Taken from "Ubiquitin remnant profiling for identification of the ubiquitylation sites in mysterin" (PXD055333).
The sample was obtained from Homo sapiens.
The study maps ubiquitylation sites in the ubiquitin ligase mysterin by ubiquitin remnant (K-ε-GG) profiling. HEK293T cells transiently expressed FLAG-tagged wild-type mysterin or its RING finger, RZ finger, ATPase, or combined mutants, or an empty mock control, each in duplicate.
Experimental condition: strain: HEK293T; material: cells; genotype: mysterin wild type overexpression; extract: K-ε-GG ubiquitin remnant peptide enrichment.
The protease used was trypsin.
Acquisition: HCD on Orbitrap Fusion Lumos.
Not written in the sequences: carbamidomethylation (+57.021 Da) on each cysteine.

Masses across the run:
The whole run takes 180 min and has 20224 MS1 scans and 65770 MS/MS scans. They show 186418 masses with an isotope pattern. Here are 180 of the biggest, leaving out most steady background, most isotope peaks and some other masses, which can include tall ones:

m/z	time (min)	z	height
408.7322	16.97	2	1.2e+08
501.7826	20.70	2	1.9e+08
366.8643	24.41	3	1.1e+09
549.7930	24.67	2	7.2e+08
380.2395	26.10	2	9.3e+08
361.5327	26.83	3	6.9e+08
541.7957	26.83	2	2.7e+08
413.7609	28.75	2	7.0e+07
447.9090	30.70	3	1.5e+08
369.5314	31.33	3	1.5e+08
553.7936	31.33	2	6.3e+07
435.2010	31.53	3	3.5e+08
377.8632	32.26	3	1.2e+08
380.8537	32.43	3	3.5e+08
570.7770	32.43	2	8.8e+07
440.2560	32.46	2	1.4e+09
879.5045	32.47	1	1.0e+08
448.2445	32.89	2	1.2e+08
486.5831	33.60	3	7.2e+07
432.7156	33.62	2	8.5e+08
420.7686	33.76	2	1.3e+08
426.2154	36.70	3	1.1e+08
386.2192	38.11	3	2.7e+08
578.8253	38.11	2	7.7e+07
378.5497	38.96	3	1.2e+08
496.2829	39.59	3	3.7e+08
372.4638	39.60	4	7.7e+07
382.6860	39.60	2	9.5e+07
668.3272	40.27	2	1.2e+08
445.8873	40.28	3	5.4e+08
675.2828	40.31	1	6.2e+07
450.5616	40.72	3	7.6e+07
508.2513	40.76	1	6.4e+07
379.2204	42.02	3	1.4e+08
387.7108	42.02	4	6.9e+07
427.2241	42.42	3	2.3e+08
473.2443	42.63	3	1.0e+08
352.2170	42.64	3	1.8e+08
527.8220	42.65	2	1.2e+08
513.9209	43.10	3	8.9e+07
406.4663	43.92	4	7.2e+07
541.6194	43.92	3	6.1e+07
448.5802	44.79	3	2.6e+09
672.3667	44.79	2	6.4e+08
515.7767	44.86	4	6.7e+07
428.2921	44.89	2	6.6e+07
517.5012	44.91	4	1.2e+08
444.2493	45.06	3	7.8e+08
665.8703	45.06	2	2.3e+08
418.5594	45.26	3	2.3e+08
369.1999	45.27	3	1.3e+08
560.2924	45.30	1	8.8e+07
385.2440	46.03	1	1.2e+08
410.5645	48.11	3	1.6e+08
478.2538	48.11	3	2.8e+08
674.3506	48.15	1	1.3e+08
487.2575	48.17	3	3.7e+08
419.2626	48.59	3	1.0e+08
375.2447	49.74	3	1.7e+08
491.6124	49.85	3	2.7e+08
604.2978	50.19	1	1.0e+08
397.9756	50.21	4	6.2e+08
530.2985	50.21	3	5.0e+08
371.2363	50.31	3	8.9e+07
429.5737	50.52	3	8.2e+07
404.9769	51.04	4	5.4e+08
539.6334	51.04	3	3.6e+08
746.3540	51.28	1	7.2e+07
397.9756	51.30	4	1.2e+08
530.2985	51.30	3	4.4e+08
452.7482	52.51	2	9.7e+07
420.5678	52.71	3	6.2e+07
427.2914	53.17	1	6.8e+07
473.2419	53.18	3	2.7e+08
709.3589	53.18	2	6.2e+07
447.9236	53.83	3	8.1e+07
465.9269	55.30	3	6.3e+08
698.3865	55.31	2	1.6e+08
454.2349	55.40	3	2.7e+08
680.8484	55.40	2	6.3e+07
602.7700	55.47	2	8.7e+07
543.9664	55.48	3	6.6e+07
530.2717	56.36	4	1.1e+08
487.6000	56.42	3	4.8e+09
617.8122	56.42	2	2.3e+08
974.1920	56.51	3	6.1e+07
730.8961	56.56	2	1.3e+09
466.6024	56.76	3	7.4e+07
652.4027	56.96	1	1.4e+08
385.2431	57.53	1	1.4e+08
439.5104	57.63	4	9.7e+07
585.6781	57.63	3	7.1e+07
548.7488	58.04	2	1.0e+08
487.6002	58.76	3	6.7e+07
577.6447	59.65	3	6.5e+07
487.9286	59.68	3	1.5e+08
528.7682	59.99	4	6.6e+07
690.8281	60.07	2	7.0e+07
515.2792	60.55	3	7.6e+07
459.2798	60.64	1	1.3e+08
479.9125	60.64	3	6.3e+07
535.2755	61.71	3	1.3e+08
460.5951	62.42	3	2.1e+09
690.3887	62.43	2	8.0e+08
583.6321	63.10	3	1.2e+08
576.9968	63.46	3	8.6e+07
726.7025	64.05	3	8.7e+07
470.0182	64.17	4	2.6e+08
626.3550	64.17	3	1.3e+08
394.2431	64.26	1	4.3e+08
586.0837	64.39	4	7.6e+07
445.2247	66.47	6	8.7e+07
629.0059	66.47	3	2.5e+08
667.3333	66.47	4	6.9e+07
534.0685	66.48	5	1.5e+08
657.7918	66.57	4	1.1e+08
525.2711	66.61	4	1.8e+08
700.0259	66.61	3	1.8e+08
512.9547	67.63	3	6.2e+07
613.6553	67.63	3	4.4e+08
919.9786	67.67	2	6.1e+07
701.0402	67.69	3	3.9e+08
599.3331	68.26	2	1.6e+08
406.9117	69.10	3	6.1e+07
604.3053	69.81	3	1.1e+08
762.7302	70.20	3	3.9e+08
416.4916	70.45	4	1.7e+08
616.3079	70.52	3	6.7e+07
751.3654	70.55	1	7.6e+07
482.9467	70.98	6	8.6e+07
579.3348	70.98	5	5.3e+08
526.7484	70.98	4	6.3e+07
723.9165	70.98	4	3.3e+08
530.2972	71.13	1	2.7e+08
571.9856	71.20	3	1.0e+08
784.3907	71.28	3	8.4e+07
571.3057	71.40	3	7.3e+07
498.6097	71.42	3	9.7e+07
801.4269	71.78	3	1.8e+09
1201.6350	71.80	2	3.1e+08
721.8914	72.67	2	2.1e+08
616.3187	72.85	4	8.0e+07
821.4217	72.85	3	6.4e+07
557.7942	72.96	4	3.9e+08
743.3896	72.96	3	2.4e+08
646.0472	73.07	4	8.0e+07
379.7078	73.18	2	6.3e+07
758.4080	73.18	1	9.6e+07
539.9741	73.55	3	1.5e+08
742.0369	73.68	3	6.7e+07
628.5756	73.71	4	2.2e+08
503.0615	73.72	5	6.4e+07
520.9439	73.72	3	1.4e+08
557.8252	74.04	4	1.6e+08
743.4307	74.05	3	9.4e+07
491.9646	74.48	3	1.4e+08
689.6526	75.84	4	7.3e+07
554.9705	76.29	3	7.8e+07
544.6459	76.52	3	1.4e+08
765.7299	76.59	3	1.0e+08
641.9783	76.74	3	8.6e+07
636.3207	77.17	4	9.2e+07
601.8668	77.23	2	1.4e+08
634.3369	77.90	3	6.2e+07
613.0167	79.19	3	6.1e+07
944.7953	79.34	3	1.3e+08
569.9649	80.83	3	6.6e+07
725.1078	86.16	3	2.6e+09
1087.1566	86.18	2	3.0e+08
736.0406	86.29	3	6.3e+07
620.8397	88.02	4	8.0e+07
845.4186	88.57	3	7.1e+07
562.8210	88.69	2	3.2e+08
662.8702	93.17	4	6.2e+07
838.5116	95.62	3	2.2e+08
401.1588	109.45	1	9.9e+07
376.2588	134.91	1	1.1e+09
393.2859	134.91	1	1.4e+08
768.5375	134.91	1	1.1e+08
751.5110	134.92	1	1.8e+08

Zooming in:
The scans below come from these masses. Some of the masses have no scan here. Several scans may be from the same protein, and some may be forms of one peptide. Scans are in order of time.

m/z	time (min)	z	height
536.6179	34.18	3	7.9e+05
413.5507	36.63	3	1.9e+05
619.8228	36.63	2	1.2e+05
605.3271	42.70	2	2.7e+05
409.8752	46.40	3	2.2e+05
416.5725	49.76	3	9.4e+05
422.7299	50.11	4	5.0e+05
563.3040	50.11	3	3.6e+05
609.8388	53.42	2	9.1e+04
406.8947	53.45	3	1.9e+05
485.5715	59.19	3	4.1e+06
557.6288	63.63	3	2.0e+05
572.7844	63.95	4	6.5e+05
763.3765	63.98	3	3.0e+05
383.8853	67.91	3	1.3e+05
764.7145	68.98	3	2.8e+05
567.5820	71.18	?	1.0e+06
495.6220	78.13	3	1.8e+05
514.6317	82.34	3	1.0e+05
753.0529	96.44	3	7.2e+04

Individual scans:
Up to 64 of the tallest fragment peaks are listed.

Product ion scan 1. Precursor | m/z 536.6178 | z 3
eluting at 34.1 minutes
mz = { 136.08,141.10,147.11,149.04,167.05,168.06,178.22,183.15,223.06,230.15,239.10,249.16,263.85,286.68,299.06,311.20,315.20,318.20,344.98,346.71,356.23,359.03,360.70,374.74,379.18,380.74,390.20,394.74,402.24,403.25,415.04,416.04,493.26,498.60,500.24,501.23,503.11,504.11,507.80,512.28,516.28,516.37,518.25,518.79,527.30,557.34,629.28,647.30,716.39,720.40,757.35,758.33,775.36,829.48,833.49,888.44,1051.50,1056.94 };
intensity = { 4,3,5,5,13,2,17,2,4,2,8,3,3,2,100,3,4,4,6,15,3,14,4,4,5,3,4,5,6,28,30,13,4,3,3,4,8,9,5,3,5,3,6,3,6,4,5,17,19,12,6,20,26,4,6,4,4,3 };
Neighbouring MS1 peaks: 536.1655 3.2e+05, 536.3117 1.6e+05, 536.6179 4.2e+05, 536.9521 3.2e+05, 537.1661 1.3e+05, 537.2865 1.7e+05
Fragment annotation:
147.11 y1
390.20 y3
518.25 y4
647.30 y5
775.36 y6
888.44 y7
1051.50 y8
315.20 b3
557.34 b4
720.40 b5
360.70 b5 2+
833.49 b6
500.24 y4-H2O
501.23 y4-NH3
629.28 y5-H2O
757.35 y6-H2O
758.33 y6-NH3
379.18 y6-H2O 2+
136.08 immonium Y
Best candidate: KVSK[GG]YIQEQNEK
Estimated confidence: 80%
Lower-ranked matches: K[GG]VSKYIQEQNEK, 15%
These differ only in where the modification sits.
Source protein: Golgin subfamily A member 7 (GOLGA7, Q7Z5G4)

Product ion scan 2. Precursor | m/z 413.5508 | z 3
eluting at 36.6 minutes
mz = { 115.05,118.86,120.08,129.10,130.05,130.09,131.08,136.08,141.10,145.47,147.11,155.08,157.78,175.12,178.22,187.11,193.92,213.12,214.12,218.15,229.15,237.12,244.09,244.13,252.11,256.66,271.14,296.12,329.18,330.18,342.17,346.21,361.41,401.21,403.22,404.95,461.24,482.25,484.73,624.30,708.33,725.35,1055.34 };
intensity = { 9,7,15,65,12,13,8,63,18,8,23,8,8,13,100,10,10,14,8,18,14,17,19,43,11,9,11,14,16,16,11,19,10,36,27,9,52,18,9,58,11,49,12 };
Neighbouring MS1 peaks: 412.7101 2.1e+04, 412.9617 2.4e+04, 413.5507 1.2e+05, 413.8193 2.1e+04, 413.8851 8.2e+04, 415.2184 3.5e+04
Fragment annotation:
147.11 y1
218.15 y2
346.21 y3
461.24 y4
624.30 y5
725.35 y6
330.18 b2
401.21 b3
129.10 y1-H2O
130.09 y1-NH3
329.18 y3-NH3
708.33 y6-NH3
244.09 DQ internal
136.08 immonium Y
Best candidate: SK[GG]ALTYDQAK
Estimated confidence: 99%
Source protein: Replication factor C subunit 1 (RFC1, P35251)

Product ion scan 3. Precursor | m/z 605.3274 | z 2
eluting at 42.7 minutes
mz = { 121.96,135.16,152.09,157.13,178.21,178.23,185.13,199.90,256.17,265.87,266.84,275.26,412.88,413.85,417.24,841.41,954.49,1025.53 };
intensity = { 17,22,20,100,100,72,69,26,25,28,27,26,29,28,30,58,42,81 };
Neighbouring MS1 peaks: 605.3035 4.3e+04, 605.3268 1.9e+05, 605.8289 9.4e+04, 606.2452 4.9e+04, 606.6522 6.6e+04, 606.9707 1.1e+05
Fragment annotation:
841.41 y6
954.49 y7
1025.53 y8
185.13 b2
256.17 b3
157.13 a2
Best candidate: AIAIDSK[GG]YSK
Estimated confidence: 65%
Lower-ranked matches: AIAIDSKYSK[GG], 20%
These differ only in where the modification sits.
Source protein: Small glutamine-rich tetratricopeptide repeat-containing protein beta (SGTB, Q96EQ0)

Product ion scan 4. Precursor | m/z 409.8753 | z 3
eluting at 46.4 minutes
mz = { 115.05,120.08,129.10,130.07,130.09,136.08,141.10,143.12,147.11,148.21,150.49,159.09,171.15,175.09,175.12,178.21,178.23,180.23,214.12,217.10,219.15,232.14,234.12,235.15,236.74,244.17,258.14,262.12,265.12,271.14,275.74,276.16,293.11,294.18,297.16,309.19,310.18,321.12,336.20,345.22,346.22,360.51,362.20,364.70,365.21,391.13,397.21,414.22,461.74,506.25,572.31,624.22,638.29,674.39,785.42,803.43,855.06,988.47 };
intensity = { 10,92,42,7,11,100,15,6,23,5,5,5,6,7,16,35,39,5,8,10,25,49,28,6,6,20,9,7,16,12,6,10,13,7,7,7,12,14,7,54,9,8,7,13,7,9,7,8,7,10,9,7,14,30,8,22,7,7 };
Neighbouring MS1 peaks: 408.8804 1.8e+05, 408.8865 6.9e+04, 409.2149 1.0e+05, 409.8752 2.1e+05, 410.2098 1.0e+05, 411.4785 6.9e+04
Fragment annotation:
175.12 y1
232.14 y2
345.22 y3
294.18 y4 2+
674.39 y5
803.43 y6
262.12 b2
785.42 y6-H2O
624.22 b5-NH3
234.12 a2
293.11 YE internal
120.08 immonium F
136.08 immonium Y
Best candidate: NFYESK[GG]IGR
Estimated confidence: 99%
Source protein: Thiosulfate sulfurtransferase/rhodanese-like domain-containing protein 2 (TSTD2, Q5T7W7)

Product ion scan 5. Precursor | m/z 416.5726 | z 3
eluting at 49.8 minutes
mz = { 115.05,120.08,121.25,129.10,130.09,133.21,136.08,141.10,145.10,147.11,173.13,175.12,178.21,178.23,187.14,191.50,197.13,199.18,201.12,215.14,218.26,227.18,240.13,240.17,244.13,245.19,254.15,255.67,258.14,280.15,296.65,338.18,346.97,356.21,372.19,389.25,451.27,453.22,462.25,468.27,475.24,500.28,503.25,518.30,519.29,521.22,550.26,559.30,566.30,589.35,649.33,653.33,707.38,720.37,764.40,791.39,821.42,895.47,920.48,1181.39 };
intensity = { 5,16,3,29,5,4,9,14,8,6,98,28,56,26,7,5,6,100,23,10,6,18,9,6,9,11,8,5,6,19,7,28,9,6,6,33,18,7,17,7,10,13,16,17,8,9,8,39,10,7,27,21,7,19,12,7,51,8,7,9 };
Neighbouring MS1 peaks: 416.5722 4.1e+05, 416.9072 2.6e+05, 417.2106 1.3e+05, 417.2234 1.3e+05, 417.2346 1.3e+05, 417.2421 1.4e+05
Fragment annotation:
147.11 y1
389.25 y2
518.30 y3
649.33 y4
720.37 y5
821.42 y6
920.48 y7
227.18 b2
129.10 y1-H2O
130.09 y1-NH3
500.28 y3-H2O
559.30 y9-NH3 2+
199.18 a2
Best candidate: LITVTAMEK[GG]K
Estimated confidence: 99%
Source protein: GATOR1 complex protein NPRL2 (NPRL2, Q8WTW4)

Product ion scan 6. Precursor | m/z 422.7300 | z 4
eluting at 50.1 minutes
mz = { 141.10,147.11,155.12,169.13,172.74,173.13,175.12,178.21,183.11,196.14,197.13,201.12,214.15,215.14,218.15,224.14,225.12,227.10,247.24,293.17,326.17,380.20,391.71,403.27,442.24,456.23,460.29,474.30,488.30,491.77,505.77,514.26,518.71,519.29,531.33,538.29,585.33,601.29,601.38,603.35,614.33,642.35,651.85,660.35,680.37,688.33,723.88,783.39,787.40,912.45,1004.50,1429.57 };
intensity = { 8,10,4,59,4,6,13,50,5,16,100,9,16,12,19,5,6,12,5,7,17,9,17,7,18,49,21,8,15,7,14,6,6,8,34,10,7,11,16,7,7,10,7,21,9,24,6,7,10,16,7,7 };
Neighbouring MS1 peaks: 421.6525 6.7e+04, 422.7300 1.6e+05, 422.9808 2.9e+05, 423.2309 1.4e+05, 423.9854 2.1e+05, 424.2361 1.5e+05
Fragment annotation:
147.11 y1
218.15 y2
460.29 y3
531.33 y4
680.37 y11 2+
723.88 y12 2+
201.12 y2-NH3
642.35 y5-H2O
224.14 b2-H2O
225.12 b2-NH3
391.71 b7-H2O 2+
912.45 b8-NH3
456.23 b8-H2O 2+
505.77 b9-H2O 2+
214.15 a2
514.26 LRDE internal
Best candidate: QISSLRDEVEAK[GG]AK
Estimated confidence: 90%
Source protein: Kinesin-1 heavy chain (KIF5B, P33176)

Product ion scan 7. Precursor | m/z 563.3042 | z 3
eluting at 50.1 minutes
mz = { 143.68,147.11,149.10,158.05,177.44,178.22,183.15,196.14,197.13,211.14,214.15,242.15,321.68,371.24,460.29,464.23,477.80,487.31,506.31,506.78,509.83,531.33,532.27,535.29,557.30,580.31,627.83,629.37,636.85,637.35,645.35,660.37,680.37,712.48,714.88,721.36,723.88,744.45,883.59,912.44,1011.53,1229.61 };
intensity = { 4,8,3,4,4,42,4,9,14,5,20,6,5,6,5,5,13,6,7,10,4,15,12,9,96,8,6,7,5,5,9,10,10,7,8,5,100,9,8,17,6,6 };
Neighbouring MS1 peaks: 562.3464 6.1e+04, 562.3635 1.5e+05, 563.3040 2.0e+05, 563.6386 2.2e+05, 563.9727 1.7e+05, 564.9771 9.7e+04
Same neutral mass as scan 6, at another charge and at about the same time. Shared peaks include scan 6's y1, y3, y4, y11 2+ and y12 2+.
Fragment annotation:
147.11 y1
460.29 y3
531.33 y4
660.37 y5
580.31 y9 2+
636.85 y10 2+
680.37 y11 2+
723.88 y12 2+
242.15 b2
321.68 y5-H2O 2+
714.88 y12-H2O 2+
912.44 b8-NH3
1011.53 b9-NH3
214.15 a2
557.30 prec-H2O 3+
637.35 y10 2+ isotope
Best candidate: QISSLRDEVEAK[GG]AK
Estimated confidence: 90%
Lower-ranked matches: QISSLRDEVEAKAK[GG], 10%
These differ only in where the modification sits.
Source protein: Kinesin-1 heavy chain (KIF5B, P33176)

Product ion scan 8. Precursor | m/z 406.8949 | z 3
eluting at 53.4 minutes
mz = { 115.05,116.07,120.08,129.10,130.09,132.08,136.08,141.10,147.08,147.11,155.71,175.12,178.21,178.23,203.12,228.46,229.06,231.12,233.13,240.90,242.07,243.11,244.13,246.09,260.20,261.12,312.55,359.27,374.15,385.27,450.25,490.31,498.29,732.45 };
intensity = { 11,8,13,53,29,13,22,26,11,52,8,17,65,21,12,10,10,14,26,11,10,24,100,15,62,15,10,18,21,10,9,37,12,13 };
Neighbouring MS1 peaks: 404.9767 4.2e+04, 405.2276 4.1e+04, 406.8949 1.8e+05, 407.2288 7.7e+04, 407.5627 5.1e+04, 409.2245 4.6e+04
Fragment annotation:
147.11 y1
260.20 y2
359.27 y3
490.31 y4
732.45 y5
246.09 b2
374.15 b3
129.10 y1-H2O
130.09 y1-NH3
229.06 b2-NH3
Best candidate: MNQLK[GG]MVLK
Estimated confidence: 99%
Source protein: Tyrosyl-DNA phosphodiesterase 2 (TDP2, O95551)

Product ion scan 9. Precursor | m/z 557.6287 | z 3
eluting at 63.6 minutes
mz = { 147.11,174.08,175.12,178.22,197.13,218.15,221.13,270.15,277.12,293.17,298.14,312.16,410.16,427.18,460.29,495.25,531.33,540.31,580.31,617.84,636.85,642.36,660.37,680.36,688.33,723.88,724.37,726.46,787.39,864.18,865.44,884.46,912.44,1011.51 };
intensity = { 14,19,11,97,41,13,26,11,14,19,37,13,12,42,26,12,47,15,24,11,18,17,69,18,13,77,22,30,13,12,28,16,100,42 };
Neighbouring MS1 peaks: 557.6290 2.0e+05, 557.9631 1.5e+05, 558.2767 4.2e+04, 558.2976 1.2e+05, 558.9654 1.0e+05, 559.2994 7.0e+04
Relative to scan 7, this peptide measures about 17.03 Da lighter. Shared peaks include scan 7's y1, y3, y4, y5, y9 2+, y10 2+, y11 2+ and y12 2+.
Fragment annotation:
147.11 y1
218.15 y2
460.29 y3
531.33 y4
660.37 y5
580.31 y9 2+
636.85 y10 2+
680.36 y11 2+
723.88 y12 2+
312.16 b3
912.44 b8
1011.51 b9
642.36 y5-H2O
495.25 b5-NH3
197.13 a2
Best candidate: [Gln->pyro-Glu]-QISSLRDEVEAK[GG]AK
Estimated confidence: 99%
Source protein: Kinesin-1 heavy chain (KIF5B, P33176)

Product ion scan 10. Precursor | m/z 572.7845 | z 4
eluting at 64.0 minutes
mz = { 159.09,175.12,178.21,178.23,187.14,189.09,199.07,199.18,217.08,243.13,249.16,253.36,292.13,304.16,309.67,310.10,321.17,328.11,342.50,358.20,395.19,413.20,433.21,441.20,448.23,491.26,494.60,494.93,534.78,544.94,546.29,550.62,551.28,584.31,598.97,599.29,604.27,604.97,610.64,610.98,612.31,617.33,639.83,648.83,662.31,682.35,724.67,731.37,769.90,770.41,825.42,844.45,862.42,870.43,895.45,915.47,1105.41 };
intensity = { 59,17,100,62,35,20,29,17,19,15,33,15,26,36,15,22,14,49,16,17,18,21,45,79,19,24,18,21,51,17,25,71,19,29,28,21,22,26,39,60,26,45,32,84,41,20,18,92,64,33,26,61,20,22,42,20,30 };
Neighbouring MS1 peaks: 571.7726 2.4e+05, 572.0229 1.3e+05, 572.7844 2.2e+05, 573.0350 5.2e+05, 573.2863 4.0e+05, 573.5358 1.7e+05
Fragment annotation:
175.12 y1
304.16 y2
433.21 y3
546.29 y4
617.33 y5
731.37 y6
844.45 y7
491.26 y8 2+
534.78 y9 2+
584.31 y10 2+
648.83 y11 2+
769.90 y12 2+
915.47 y14 2+
610.64 y14 3+
217.08 b2
639.83 y11-H2O 2+
825.42 y13-NH3 2+
199.07 b2-H2O
328.11 b3-H2O
441.20 b4-H2O
604.27 b5-H2O
189.09 a2
243.13 EL internal
292.13 YQ internal
610.98 y14 3+ isotope
Best candidate: ESELYQK[GG]EVSHLNALEER
Estimated confidence: 99%
Source protein: DNA polymerase delta catalytic subunit (POLD1, P28340)

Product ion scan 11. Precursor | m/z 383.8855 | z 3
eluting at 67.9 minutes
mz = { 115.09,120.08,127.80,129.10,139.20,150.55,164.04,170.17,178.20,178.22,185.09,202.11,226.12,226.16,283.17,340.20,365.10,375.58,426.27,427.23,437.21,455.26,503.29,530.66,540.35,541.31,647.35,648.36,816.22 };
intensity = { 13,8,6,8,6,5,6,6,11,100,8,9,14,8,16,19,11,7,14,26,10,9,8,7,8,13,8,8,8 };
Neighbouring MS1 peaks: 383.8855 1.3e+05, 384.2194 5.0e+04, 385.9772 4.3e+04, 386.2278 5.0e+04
Fragment annotation:
437.21 y3
647.35 y5
503.29 b3
120.08 immonium F
Best candidate: K[GG]FLPLFDR
Estimated confidence: 90%
Source protein: 10 kDa heat shock protein, mitochondrial (HSPE1, P61604)

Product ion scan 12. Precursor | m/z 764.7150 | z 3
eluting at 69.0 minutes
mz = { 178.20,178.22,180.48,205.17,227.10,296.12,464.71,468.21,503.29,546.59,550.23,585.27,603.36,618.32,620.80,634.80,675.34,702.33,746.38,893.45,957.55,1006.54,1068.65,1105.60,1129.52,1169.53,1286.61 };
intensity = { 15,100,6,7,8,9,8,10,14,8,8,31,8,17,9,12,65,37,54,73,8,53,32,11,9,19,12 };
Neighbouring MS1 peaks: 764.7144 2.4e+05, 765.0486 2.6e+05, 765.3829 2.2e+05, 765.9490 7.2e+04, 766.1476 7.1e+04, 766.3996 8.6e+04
Fragment annotation:
503.29 y4
618.32 y5
675.34 y6
746.38 y7
893.45 y8
1006.54 y9
1105.60 y10
702.33 b5
464.71 b7 2+
1286.61 b11
1169.53 b10-H2O
585.27 b10-H2O 2+
634.80 b11-H2O 2+
227.10 PE internal
Best candidate: K[GG]MQEAPESATVIFAGDTNLR
Estimated confidence: 90%
Source protein: Tyrosyl-DNA phosphodiesterase 2 (TDP2, O95551)

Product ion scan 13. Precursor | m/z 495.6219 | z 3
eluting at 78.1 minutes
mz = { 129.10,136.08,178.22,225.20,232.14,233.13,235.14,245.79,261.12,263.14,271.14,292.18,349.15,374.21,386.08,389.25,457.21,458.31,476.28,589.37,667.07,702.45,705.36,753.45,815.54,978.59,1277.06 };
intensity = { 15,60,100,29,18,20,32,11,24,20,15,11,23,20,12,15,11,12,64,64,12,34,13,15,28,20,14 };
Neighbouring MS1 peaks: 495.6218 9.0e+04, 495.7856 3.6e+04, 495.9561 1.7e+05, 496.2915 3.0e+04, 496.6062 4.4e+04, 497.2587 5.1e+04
Fragment annotation:
389.25 y2
476.28 y3
589.37 y4
702.45 y5
815.54 y6
978.59 y7
263.14 b2
129.10 y1-H2O
235.14 a2
233.13 PY-CO internal
261.12 PY internal
374.21 PYL internal
136.08 immonium Y
Best candidate: VYFPYLLISK[GG]K
Estimated confidence: 98%
Source protein: DNA polymerase delta catalytic subunit (POLD1, P28340)

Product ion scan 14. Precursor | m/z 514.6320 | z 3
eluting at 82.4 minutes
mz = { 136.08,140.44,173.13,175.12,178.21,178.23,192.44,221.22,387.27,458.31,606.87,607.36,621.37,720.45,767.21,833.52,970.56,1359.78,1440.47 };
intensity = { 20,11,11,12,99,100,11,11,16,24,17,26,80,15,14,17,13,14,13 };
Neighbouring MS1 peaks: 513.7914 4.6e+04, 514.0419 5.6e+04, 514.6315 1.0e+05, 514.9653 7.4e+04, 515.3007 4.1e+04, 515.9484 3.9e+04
Fragment annotation:
175.12 y1
387.27 y3
458.31 y4
621.37 y5
720.45 y6
833.52 y7
606.87 y9 2+
136.08 immonium Y
Best candidate: [Acetyl]-SSIK[GG]HLVYAVIR
Estimated confidence: 99%
Source protein: Small glutamine-rich tetratricopeptide repeat-containing protein beta (SGTB, Q96EQ0)

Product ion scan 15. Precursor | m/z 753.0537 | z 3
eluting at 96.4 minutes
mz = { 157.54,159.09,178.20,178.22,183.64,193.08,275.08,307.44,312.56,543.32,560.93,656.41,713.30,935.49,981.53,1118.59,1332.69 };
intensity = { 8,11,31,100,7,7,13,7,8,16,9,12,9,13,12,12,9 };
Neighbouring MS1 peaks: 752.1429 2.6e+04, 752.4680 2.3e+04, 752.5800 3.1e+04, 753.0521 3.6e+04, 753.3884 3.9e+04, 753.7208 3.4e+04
Fragment annotation:
543.32 y4
656.41 y5
1118.59 y8
1332.69 y10
935.49 y15 2+
275.08 b3
713.30 b7
159.09 immonium W
Best candidate: CGGLPNNIVDVWEFLGK[GG]PK
Estimated confidence: 85%
Source protein: Tyrosyl-DNA phosphodiesterase 2 (TDP2, O95551)

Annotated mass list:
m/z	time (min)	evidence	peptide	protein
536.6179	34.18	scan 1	KVSK[GG]YIQEQNEK (site uncertain)	GOLGA7
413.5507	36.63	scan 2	SK[GG]ALTYDQAK	RFC1
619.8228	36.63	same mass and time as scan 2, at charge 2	SK[GG]ALTYDQAK	RFC1
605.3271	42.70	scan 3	AIAIDSK[GG]YSK (site uncertain)	SGTB
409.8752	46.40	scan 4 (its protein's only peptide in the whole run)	NFYESK[GG]IGR	TSTD2 (rests on one peptide)
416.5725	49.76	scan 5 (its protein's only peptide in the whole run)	LITVTAMEK[GG]K	NPRL2 (rests on one peptide)
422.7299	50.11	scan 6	QISSLRDEVEAK[GG]AK	KIF5B
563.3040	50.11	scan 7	QISSLRDEVEAK[GG]AK (site uncertain)	KIF5B
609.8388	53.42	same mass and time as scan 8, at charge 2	MNQLK[GG]MVLK	TDP2
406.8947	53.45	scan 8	MNQLK[GG]MVLK	TDP2
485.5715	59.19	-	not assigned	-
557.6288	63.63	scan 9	[Gln->pyro-Glu]-QISSLRDEVEAK[GG]AK	KIF5B
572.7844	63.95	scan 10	ESELYQK[GG]EVSHLNALEER	POLD1
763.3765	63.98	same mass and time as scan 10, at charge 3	ESELYQK[GG]EVSHLNALEER	POLD1
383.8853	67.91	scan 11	K[GG]FLPLFDR	HSPE1
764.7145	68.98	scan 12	K[GG]MQEAPESATVIFAGDTNLR	TDP2
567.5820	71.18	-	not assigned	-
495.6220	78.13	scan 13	VYFPYLLISK[GG]K	POLD1
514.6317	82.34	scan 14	[Acetyl]-SSIK[GG]HLVYAVIR	SGTB
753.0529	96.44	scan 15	CGGLPNNIVDVWEFLGK[GG]PK	TDP2

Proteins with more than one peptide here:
- Scans 3 and 14: 2 peptides of Small glutamine-rich tetratricopeptide repeat-containing protein beta (SGTB, Q96EQ0). These scans cover residues 2-13 and 145-154 of its 304 residues.
- Scans 8, 12 and 15: 3 peptides of Tyrosyl-DNA phosphodiesterase 2 (TDP2, O95551). These scans cover residues 238-266 and 273-291 of its 362 residues.
- Scans 10 and 13: 2 peptides of DNA polymerase delta catalytic subunit (POLD1, P28340). These scans cover residues 797-807 and 1033-1050 of its 1107 residues.